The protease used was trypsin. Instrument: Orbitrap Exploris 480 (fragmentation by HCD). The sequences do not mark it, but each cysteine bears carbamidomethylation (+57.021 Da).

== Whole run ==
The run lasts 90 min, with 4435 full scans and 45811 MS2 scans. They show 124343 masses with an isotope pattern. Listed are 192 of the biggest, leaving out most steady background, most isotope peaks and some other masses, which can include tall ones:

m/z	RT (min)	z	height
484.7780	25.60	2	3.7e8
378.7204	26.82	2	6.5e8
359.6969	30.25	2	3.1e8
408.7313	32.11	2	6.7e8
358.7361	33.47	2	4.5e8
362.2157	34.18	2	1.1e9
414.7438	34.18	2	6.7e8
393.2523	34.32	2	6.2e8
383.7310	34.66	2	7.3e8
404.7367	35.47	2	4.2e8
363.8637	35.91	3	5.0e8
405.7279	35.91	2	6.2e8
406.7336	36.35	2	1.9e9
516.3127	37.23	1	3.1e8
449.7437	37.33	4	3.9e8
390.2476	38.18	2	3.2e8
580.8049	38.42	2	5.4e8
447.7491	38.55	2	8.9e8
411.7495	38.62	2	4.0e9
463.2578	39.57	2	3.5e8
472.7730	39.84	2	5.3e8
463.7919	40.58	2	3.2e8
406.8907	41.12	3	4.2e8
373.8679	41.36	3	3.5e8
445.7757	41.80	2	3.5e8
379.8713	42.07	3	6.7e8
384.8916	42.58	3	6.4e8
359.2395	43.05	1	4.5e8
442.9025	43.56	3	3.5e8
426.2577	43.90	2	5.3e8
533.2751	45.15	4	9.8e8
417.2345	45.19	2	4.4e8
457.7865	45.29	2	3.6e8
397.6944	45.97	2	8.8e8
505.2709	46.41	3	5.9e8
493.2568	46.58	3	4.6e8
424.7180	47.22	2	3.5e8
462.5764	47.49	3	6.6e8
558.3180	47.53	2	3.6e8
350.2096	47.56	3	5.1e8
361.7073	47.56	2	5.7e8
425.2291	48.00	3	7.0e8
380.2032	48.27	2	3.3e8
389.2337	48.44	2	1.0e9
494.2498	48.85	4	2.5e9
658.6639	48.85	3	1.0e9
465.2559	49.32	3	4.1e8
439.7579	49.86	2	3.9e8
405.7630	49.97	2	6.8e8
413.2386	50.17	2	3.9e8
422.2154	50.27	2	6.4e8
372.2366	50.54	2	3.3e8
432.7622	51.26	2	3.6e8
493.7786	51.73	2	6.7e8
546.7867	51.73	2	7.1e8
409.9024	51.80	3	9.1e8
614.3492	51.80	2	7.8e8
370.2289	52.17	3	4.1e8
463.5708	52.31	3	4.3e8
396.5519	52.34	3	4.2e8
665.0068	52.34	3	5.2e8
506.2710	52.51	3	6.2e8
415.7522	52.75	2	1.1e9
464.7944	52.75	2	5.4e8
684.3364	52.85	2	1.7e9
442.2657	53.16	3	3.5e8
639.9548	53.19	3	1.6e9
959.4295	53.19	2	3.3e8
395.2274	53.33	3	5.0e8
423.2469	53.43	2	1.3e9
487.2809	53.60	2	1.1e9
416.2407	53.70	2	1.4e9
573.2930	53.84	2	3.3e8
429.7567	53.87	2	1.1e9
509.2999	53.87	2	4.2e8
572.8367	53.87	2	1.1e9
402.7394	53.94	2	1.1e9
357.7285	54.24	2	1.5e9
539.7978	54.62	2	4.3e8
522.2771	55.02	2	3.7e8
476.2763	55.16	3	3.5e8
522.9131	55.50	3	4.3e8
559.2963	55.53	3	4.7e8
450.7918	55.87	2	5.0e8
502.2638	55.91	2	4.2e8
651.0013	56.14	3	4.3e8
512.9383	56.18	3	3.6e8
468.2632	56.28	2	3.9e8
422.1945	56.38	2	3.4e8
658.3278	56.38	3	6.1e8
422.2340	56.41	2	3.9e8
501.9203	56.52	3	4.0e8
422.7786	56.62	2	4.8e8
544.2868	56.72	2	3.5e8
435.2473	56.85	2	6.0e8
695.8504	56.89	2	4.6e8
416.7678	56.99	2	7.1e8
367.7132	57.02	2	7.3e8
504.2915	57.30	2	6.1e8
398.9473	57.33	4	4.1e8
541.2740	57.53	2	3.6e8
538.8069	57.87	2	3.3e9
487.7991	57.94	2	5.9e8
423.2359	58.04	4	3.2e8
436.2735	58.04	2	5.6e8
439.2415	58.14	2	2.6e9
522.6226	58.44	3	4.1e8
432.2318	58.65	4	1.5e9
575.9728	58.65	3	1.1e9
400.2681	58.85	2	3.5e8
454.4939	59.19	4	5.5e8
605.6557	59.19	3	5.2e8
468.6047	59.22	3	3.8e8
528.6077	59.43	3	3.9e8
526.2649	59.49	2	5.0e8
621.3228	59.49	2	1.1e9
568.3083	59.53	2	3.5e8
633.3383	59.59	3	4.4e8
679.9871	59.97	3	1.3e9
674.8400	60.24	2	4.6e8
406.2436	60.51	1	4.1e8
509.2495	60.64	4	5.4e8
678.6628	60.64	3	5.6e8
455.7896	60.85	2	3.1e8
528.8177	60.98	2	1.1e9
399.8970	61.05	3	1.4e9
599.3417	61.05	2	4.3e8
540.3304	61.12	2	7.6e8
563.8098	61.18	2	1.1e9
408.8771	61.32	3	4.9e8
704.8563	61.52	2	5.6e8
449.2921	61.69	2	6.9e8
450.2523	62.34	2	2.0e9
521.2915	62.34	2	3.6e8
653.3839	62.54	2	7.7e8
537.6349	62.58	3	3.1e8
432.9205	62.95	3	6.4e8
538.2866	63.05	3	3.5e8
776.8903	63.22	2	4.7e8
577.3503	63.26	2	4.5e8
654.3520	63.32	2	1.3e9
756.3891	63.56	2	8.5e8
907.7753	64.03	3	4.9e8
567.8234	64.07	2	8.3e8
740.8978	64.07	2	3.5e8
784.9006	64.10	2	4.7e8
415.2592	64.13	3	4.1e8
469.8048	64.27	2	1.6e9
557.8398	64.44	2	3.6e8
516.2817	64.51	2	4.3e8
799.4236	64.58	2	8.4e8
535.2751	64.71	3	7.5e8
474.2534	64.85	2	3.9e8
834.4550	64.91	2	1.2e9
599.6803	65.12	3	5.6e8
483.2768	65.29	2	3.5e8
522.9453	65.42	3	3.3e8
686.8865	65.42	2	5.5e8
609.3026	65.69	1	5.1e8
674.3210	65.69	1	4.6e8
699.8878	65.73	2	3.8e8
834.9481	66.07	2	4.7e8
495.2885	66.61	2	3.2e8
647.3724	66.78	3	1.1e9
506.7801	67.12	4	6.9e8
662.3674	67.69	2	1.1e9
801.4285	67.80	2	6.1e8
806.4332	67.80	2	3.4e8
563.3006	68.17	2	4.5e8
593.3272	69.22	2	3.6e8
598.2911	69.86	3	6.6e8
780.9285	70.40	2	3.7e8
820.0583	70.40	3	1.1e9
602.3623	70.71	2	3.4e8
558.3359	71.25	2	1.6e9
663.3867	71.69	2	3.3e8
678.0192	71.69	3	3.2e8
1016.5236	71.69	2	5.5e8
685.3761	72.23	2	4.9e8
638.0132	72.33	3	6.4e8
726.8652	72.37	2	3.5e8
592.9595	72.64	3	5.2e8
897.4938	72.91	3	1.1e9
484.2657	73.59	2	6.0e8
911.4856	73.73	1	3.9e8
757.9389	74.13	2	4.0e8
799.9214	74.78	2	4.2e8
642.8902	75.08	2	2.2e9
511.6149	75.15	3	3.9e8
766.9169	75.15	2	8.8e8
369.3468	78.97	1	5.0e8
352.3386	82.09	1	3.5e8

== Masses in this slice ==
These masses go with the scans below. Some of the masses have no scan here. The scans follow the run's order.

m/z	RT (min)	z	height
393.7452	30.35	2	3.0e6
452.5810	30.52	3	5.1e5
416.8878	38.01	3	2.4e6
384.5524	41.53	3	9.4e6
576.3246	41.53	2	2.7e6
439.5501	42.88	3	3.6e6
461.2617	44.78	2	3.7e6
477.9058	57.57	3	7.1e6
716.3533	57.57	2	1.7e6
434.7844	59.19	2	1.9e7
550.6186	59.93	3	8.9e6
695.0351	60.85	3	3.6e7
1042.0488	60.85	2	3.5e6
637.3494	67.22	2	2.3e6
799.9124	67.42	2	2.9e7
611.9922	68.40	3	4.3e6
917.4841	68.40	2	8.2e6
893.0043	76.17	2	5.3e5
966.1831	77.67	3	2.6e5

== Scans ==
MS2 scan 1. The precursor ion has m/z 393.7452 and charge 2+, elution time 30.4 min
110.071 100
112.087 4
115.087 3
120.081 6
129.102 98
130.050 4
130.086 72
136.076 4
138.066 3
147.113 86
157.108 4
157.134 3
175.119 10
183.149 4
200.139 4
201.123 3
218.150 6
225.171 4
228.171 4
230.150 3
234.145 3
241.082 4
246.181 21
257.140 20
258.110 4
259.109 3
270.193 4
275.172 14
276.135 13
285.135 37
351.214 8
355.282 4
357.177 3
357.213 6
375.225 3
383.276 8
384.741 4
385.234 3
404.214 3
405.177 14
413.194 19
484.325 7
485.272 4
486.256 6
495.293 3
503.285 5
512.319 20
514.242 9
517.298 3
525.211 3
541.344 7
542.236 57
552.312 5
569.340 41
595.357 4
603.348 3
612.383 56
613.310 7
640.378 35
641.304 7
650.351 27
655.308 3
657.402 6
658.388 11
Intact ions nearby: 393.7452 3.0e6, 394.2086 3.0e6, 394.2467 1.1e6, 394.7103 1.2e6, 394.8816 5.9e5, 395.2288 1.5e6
Peptide: RIIEGAK - 0.80 or RLLEGAK - 0.15
The sequence fits with Ile and with Leu.
Matched peaks (best match):
mz,ion
129.10,y1-H2O
147.11,y1
130.09,y1-NH3
612.38,a6
569.34,b5
640.38,b6
512.32,b4
275.17,y3
383.28,b3
541.34,a5
484.33,a4
218.15,y2
552.31,b5-NH3
200.14,y2-H2O
384.74,prec-H2O++
258.11,internal EGA
355.28,a3
112.09,imm R-NH3
270.19,b2
385.23,prec-NH3++
495.29,b4-NH3
404.21,y4
517.30,y5
201.12,y2-NH3

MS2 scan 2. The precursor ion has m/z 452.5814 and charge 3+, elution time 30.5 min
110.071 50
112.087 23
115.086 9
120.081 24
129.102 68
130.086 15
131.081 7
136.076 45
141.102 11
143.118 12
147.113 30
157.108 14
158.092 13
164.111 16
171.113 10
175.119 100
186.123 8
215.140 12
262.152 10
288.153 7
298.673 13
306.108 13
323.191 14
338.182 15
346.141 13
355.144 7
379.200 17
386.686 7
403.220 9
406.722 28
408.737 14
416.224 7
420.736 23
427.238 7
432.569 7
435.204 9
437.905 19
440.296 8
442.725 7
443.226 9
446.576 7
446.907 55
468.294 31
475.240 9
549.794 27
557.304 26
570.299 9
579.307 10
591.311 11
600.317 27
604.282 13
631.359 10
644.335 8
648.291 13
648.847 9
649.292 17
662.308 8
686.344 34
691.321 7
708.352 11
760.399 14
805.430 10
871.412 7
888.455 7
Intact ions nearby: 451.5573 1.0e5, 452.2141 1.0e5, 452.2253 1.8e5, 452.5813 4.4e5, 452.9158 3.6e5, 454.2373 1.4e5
Peptide: RTPLYEQHRR - 0.99
Matched peaks:
mz,ion
175.12,y1
446.91,prec-NH3+++
110.07,imm H
136.08,imm Y
468.29,b4
600.32,y9++
549.79,y8++
112.09,imm R-NH3
338.18,b3-NH3
760.40,b6
157.11,y1-H2O
298.67,y4++
158.09,y1-NH3
591.31,b9++
708.35,y5-NH3
579.31,y4-NH3
631.36,b5
440.30,a4
871.41,y6-NH3
888.46,b7
446.58,prec-H2O+++

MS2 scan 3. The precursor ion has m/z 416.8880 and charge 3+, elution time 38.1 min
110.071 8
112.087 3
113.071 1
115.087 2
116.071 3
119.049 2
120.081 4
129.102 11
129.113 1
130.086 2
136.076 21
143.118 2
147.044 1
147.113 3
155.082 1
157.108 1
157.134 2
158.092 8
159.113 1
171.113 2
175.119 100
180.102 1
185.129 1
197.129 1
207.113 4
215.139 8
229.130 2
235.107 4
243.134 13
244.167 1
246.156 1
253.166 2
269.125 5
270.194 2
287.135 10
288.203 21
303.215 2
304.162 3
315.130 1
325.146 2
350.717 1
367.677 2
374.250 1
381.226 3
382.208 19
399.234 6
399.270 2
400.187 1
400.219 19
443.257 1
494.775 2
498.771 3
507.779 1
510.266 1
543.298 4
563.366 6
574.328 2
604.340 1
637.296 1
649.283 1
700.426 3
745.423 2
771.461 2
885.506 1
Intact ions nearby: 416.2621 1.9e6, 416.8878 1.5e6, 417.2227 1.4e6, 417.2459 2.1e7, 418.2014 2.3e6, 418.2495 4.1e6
Peptide: YAENAHFIKR - 0.99
Matched peaks:
mz,ion
175.12,y1
136.08,imm Y
110.07,imm H
158.09,y1-NH3
563.37,y4
543.30,y9++
207.11,a2
120.08,imm F
235.11,b2
112.09,imm R-NH3
700.43,y5
498.77,y8-H2O++
771.46,y6
303.22,y2
399.27,y3-NH3
507.78,y8++
315.13,internal AEN
157.11,y1-H2O
350.72,y5++
885.51,y7
443.26,y7++
129.11,imm R

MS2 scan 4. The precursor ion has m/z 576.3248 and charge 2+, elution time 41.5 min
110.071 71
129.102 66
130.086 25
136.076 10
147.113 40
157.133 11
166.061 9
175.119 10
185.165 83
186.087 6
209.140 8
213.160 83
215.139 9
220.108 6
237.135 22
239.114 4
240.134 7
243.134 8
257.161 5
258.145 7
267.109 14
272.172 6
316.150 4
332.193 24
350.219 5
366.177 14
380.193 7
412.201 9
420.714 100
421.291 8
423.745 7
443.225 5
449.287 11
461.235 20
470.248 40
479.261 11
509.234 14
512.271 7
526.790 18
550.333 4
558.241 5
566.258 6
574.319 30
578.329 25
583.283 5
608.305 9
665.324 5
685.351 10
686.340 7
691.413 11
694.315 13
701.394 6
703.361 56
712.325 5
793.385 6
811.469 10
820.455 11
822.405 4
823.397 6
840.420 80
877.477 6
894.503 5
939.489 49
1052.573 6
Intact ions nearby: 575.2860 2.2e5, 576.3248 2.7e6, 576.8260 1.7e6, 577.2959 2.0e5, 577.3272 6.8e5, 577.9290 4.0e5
Peptide: VLVHEIEGQK - 0.99
Matched peaks:
mz,ion
420.71,y7++
185.17,a2
213.16,b2
840.42,y7
110.07,imm H
129.10,y1-H2O
703.36,y6
939.49,y8
470.25,y8++
147.11,y1
574.32,y5
130.09,y1-NH3
578.33,b5
332.19,y3
237.14,internal VH
461.24,y4
526.79,y9++
267.11,internal HE
509.23,internal HEIE
366.18,internal VHE
691.41,b6
820.46,b7
449.29,b4
479.26,internal LVHE
685.35,y6-H2O
412.20,y7-NH3++
215.14,internal EI-CO
243.13,internal EI
209.14,internal VH-CO
421.29,a4
258.15,y2-NH3
380.19,internal HEI
686.34,y6-NH3
1052.57,y9
823.40,y7-NH3
877.48,b8
186.09,internal GQ
443.23,y4-H2O
350.22,internal LVH
257.16,y2-H2O
550.33,a5
822.41,y7-H2O
239.11,internal HE-CO

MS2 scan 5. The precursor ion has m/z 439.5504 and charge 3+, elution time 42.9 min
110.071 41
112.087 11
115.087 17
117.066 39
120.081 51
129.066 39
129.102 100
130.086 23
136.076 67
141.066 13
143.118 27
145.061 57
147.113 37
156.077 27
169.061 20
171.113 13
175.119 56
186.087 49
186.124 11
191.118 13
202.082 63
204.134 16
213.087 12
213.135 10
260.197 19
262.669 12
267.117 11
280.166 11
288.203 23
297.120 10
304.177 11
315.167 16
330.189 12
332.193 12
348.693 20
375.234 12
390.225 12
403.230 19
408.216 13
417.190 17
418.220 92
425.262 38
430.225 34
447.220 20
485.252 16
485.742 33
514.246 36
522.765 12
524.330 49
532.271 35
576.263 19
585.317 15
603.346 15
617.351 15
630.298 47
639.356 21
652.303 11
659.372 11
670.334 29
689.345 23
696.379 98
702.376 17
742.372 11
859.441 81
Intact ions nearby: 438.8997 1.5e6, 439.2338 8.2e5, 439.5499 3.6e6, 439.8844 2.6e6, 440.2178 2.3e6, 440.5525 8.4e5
Peptide: SGGAGQYGDVHIR - 0.99
Matched peaks:
mz,ion
696.38,y6
859.44,y7
136.08,imm Y
202.08,b3
145.06,b2
175.12,y1
524.33,y4
186.09,internal GQ
110.07,imm H
117.07,a2
129.07,internal GA
425.26,y3
430.23,y7++
485.74,y8-NH3++
288.20,y2
639.36,y5
348.69,y6++
485.25,y8-H2O++
522.77,y9++
262.67,y4++
112.09,imm R-NH3
213.14,y3++

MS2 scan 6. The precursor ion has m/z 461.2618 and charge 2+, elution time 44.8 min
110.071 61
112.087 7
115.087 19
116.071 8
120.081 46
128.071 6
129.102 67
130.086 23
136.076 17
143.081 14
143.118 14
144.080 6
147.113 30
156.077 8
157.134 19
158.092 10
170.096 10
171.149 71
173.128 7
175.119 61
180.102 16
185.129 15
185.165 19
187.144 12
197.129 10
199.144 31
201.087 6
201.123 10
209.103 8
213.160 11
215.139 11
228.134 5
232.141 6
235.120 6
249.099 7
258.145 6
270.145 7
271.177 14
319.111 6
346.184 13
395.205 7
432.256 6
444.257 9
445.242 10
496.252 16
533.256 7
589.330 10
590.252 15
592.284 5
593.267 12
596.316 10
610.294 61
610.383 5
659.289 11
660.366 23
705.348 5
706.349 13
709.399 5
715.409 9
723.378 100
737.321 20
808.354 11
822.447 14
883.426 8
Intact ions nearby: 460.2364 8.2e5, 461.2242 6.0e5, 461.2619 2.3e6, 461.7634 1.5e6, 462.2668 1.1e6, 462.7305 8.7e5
Peptide: VVINTYGR - 0.99
Matched peaks:
mz,ion
723.38,y6
171.15,a2
610.29,y5
175.12,y1
199.14,b2
136.08,imm Y
496.25,y4
822.45,y7
706.35,y6-NH3
593.27,y5-NH3
158.09,y1-NH3
395.21,y3
112.09,imm R-NH3
232.14,y2
592.28,y5-H2O

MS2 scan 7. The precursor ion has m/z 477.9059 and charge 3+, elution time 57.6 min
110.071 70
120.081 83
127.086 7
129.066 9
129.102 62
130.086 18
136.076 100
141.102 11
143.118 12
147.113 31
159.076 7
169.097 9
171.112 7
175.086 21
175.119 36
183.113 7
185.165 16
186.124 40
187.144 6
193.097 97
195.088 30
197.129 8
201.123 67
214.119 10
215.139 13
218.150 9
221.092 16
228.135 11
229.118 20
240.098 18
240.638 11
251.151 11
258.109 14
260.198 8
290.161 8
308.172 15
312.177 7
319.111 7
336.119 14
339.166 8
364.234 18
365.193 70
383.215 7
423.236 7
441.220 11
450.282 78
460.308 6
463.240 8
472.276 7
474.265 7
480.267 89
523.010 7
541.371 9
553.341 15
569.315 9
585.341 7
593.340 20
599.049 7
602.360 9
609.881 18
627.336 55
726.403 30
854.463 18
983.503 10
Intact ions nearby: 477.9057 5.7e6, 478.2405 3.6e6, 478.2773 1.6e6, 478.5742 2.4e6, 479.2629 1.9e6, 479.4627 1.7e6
Peptide: GYDIEQVFPAHR - 0.99
Matched peaks:
mz,ion
136.08,imm Y
193.10,a2
480.27,y4
120.08,imm F
110.07,imm H
201.12,internal DI-CO
627.34,y5
175.12,y1
726.40,y6
229.12,internal DI
240.10,internal EQ-H2O
854.46,y7
221.09,b2
258.11,internal EQ
336.12,b3
228.14,internal QV
141.10,internal PA-CO
240.64,y4++
983.50,y8
169.10,internal PA
463.24,y4-NH3
312.18,y2
383.22,y3

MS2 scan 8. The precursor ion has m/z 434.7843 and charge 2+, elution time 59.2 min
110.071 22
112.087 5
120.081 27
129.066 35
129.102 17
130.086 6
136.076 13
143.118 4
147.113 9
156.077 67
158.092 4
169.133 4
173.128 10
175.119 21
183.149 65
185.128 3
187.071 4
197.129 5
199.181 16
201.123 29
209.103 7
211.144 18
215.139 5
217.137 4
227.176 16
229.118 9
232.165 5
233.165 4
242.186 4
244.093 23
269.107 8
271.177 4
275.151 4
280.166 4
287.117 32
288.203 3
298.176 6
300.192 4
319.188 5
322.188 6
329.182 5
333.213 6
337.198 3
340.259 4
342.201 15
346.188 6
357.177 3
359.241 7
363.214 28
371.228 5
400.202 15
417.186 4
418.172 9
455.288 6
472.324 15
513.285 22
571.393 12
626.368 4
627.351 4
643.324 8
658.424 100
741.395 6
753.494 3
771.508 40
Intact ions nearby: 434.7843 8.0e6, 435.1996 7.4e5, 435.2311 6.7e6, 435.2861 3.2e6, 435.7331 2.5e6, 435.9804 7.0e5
Peptide: PLSVIALR - 0.99
Matched peaks:
mz,ion
658.42,y6
183.15,a2
771.51,y7
175.12,y1
211.14,b2
472.32,y4
571.39,y5
359.24,y3
298.18,b3
112.09,imm R-NH3
371.23,internal SVIA
271.18,y2-NH3
300.19,internal LSV
158.09,y1-NH3
280.17,b3-H2O
753.49,y7-H2O
288.20,y2

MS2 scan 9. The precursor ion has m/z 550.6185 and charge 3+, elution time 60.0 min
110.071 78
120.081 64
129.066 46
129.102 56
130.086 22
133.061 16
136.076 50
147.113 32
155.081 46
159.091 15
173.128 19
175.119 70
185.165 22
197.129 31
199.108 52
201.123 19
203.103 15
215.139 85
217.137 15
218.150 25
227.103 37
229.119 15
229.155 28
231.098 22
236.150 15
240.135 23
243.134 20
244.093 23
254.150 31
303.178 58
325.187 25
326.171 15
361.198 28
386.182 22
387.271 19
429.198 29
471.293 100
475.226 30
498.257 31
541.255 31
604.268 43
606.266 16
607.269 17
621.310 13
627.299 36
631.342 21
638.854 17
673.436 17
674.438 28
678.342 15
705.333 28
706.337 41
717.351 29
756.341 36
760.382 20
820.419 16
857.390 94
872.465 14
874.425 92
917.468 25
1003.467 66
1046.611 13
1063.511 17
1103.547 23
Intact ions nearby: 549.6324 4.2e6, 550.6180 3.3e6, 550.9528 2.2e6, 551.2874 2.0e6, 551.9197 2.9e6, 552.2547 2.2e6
Peptide: GAAPIHWSILEGDQR - 0.99
Matched peaks:
mz,ion
110.07,imm H
175.12,y1
303.18,y2
129.07,b2
604.27,y5
475.23,y4
717.35,y6
917.47,y8
1103.55,y9
240.14,internal AAP
159.09,imm W
621.31,internal PIHWS

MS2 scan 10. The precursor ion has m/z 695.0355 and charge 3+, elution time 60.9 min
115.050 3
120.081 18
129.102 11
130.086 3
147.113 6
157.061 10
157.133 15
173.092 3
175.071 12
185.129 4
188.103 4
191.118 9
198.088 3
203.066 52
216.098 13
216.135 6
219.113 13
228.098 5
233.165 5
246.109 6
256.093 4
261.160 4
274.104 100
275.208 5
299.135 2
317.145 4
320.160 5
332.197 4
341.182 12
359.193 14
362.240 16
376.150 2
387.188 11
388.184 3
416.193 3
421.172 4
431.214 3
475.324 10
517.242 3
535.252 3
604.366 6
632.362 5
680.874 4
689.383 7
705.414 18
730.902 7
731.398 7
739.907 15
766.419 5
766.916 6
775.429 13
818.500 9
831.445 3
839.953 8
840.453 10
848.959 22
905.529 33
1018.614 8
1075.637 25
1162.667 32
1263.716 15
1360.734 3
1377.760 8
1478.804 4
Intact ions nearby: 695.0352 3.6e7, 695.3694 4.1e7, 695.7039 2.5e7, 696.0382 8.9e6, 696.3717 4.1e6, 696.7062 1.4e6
Peptide: SDAIFATNTSGLSITEISKK - 0.99
Matched peaks:
mz,ion
274.10,b3
203.07,b2
905.53,y8
1162.67,y11
1075.64,y10
848.96,y16++
705.41,y6
120.08,imm F
362.24,y3
1263.72,y12
739.91,y14++
157.13,internal AI-CO
359.19,a4
216.10,internal TN
219.11,internal FA
775.43,y15++
175.07,a2
129.10,y1-H2O
387.19,b4
840.45,y16-NH3++
475.32,y4
818.50,y7
191.12,internal FA-CO
1018.61,y9
839.95,y16-H2O++
1377.76,y13
731.40,y14-NH3++
730.90,y14-H2O++
689.38,y13++
147.11,y1
246.11,a3
766.92,y15-NH3++
216.14,internal SK
604.37,y5
233.17,internal IF-CO
632.36,y12++
320.16,internal FAT
766.42,y15-H2O++
275.21,y2
185.13,internal AI
1478.80,y14
680.87,y13-NH3++
256.09,b3-H2O
317.15,internal TNT
332.20,internal AIF
261.16,internal IF
188.10,internal TN-CO
388.18,internal ATNT
1360.73,y13-NH3
173.09,internal AT
198.09,internal TN-H2O
431.21,internal SITE
130.09,y1-NH3
299.14,internal TNT-H2O

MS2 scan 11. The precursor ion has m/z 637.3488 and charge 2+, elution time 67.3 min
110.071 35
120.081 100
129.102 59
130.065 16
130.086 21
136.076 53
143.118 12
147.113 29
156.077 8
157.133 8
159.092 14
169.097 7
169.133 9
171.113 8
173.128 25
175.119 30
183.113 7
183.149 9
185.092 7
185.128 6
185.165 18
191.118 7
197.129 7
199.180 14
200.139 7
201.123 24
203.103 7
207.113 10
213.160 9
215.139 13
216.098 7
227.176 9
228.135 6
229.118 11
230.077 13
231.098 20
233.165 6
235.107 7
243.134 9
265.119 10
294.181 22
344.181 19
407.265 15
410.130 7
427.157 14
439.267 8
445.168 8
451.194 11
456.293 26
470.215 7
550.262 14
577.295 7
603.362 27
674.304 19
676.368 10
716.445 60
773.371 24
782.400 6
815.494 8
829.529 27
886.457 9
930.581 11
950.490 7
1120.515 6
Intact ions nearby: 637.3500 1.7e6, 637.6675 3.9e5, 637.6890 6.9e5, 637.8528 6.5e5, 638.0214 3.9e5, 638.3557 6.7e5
Peptide: DNNTILFPAIR - 0.99
Matched peaks:
mz,ion
120.08,imm F
716.45,y6
175.12,y1
603.36,y5
829.53,y7
456.29,y4
427.16,b4-H2O
230.08,b2
930.58,y8
445.17,b4
439.27,y4-NH3

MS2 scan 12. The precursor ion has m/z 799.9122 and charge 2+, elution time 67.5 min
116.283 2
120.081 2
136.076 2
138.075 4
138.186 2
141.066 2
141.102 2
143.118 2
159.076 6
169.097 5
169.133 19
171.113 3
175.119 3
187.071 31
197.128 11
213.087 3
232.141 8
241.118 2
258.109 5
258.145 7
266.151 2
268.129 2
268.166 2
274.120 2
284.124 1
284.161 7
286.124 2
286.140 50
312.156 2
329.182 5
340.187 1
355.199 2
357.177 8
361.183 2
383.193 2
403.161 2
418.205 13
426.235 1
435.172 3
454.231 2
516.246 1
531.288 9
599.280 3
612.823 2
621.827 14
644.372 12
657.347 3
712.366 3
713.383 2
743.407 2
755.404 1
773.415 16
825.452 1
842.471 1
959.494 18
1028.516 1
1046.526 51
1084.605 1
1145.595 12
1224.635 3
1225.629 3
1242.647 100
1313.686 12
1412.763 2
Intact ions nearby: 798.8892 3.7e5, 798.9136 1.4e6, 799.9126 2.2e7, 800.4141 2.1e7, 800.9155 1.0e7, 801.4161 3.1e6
Peptide: GEVAPVSWELLGEGR - 0.99
Matched peaks:
mz,ion
1242.65,y11
1046.53,y9
286.14,b3
187.07,b2
169.13,internal PV-CO
959.49,y8
773.42,y7
621.83,y11++
418.21,y4
644.37,y6
1313.69,y12
1145.60,y10
197.13,internal PV
531.29,y5
232.14,y2
357.18,b4
258.15,a3
284.16,internal PVS
159.08,a2
329.18,a4
169.10,internal AP
657.35,y12++
712.37,internal PVSWEL
171.11,internal VA
599.28,internal PVSWE
1225.63,y11-NH3
175.12,y1
1224.64,y11-H2O
612.82,y11-H2O++
268.17,internal VAP
141.10,internal AP-CO
355.20,internal APVS
454.23,b5
403.16,internal SWE
361.18,y3
266.15,internal PVS-H2O
274.12,internal SW
1412.76,y13
268.13,b3-H2O
143.12,internal VA-CO
1028.52,y9-H2O
516.25,internal SWEL
426.24,a5
755.40,y7-H2O

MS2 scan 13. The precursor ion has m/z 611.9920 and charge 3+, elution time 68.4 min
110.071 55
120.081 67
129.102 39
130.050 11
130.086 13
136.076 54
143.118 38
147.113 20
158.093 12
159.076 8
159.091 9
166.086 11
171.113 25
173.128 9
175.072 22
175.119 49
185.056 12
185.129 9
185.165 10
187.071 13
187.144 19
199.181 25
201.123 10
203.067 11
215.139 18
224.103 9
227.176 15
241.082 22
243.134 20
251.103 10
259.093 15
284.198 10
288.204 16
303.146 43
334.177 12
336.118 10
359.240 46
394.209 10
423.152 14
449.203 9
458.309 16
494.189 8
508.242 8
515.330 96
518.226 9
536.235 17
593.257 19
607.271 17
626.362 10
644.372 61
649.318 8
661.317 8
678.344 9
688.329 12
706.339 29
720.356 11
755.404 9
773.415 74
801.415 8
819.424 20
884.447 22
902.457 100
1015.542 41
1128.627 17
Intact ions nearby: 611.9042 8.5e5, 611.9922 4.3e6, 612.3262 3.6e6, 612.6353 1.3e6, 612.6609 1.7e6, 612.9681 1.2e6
Peptide: VASDYGILIEEEGVALR - 0.99
Matched peaks:
mz,ion
902.46,y8
515.33,y5
773.42,y7
644.37,y6
136.08,imm Y
175.12,y1
359.24,y3
1015.54,y9
143.12,a2
706.34,b7
171.11,b2
199.18,internal IL-CO
175.07,internal SD-CO
241.08,internal EE-H2O
884.45,y8-H2O
819.42,b8
243.13,internal IE
593.26,b6
215.14,internal IE-CO
1128.63,y10
536.24,b5
458.31,y4
288.20,y2
259.09,internal EE
227.18,internal IL
423.15,internal SDYG
187.07,internal EG
334.18,internal YGI
688.33,b7-H2O
185.06,internal SD-H2O
158.09,y1-NH3
203.07,internal SD
284.20,internal GIL
626.36,y6-H2O
336.12,internal DYG
755.40,y7-H2O
449.20,internal DYGI
185.13,internal AL
518.23,b5-H2O
678.34,a7
801.42,b8-H2O
508.24,a5
159.08,internal AS

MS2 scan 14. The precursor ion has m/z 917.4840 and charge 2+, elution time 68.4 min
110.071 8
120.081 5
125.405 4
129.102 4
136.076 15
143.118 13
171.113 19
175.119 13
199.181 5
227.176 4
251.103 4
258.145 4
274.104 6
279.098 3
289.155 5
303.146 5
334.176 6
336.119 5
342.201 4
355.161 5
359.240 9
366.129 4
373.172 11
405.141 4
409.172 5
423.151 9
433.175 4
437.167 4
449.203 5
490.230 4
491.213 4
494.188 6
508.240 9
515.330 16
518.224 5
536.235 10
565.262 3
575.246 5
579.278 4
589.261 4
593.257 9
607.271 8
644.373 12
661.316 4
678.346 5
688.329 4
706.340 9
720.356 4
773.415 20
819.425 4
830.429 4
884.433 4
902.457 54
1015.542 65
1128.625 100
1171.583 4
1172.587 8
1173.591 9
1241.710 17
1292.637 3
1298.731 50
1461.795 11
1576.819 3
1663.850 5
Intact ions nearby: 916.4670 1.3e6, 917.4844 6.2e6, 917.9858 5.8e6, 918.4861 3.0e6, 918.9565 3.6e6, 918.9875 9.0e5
The same neutral mass as scan 13, in a different charge state and at about the same time. The peaks in common include scan 13's y1, y3, y5, y6, y7, y8, y9 and y10.
Peptide: VASDYGILIEEEGVALR - 0.99
Matched peaks:
mz,ion
1128.63,y10
1015.54,y9
902.46,y8
1298.73,y12
773.42,y7
171.11,b2
1241.71,y11
515.33,y5
136.08,imm Y
175.12,y1
143.12,a2
644.37,y6
1461.80,y13
373.17,b4
536.24,b5
508.24,a5
593.26,b6
359.24,y3
423.15,internal SDYG
1173.59,b11-H2O isotope
706.34,b7
1172.59,b11-H2O
334.18,internal YGI
274.10,internal ASD
575.25,b6-H2O
355.16,b4-H2O
336.12,internal DYG
199.18,internal IL-CO
518.22,b5-H2O
1663.85,y15
678.35,a7
449.20,internal DYGI
366.13,internal SDY
437.17,internal ASDY
688.33,b7-H2O
258.15,b3
819.43,b8
227.18,internal IL
251.10,internal DY-CO
1576.82,y14
279.10,internal DY
565.26,a6

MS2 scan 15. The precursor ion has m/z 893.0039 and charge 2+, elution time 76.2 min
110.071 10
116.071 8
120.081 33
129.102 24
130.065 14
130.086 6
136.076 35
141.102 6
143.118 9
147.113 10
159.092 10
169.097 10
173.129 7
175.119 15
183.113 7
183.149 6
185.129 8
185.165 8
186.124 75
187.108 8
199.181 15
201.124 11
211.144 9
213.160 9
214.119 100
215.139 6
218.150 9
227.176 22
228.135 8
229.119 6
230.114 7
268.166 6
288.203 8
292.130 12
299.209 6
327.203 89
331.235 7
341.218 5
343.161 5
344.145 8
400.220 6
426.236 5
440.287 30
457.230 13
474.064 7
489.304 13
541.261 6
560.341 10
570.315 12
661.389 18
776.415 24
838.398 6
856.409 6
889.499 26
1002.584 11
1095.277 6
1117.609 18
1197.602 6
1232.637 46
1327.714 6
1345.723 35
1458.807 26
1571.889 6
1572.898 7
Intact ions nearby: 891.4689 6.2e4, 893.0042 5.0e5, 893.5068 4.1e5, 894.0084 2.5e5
Peptide: NVILIDDIIDTAGTIAK - 0.99
Matched peaks:
mz,ion
214.12,b2
327.20,b3
186.12,a2
1232.64,y12
1345.72,y13
440.29,b4
1458.81,y14
889.50,y9
776.42,y8
129.10,y1-H2O
227.18,internal IL
1117.61,y11
661.39,y7
199.18,internal IL-CO
489.30,y5
457.23,internal LIDD
1002.58,y10
201.12,y2-NH3
560.34,y6
147.11,y1
218.15,y2
213.16,internal VI
344.15,internal IDD
185.17,internal VI-CO
185.13,internal IA
331.24,y3
1572.90,y15 isotope
230.11,internal TAG
1571.89,y15
229.12,internal ID
130.09,y1-NH3
215.14,internal TI
299.21,a3
1327.71,y13-H2O

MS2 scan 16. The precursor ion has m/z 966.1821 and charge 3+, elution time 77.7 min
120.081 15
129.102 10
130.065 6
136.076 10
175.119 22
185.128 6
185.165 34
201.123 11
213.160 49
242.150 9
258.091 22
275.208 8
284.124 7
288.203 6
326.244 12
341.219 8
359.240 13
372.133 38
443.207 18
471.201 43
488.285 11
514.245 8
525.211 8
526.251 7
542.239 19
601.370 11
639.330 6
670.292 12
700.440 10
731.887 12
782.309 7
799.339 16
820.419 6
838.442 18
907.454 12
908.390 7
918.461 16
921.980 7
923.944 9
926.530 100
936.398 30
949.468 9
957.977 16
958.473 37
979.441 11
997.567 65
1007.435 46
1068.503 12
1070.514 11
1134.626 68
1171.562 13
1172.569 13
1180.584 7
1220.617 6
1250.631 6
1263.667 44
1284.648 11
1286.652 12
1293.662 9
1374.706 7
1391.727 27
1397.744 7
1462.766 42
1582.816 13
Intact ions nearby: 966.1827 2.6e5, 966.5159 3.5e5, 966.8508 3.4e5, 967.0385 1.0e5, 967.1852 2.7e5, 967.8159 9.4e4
Peptide: IVIAGFGGQGVMALGQLLTYSGMIEDKK - 0.90
Matched peaks:
mz,ion
213.16,b2
185.17,a2
120.08,imm F
1172.57,y10 isotope
1171.56,y10
1582.82,y14
907.45,y8
326.24,b3
1070.51,y9
601.37,b6
1284.65,y11
136.08,imm Y
129.10,y1-H2O
275.21,y2
1397.74,y12
820.42,y7
1250.63,y24++

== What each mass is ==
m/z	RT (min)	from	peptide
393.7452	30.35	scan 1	RIIEGAK (I or L uncertain)
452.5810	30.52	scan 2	RTPLYEQHRR
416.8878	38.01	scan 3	YAENAHFIKR
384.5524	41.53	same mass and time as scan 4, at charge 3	VLVHEIEGQK
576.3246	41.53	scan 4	VLVHEIEGQK
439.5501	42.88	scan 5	SGGAGQYGDVHIR
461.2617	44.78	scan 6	VVINTYGR
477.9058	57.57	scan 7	GYDIEQVFPAHR
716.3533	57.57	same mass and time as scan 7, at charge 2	GYDIEQVFPAHR
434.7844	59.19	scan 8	PLSVIALR
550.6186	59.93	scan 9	GAAPIHWSILEGDQR
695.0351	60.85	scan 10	SDAIFATNTSGLSITEISKK
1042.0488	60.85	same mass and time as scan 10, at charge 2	SDAIFATNTSGLSITEISKK
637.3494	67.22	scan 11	DNNTILFPAIR
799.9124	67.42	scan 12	GEVAPVSWELLGEGR
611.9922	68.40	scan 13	VASDYGILIEEEGVALR
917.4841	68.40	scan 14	VASDYGILIEEEGVALR
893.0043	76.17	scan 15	NVILIDDIIDTAGTIAK
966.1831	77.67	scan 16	IVIAGFGGQGVMALGQLLTYSGMIEDKK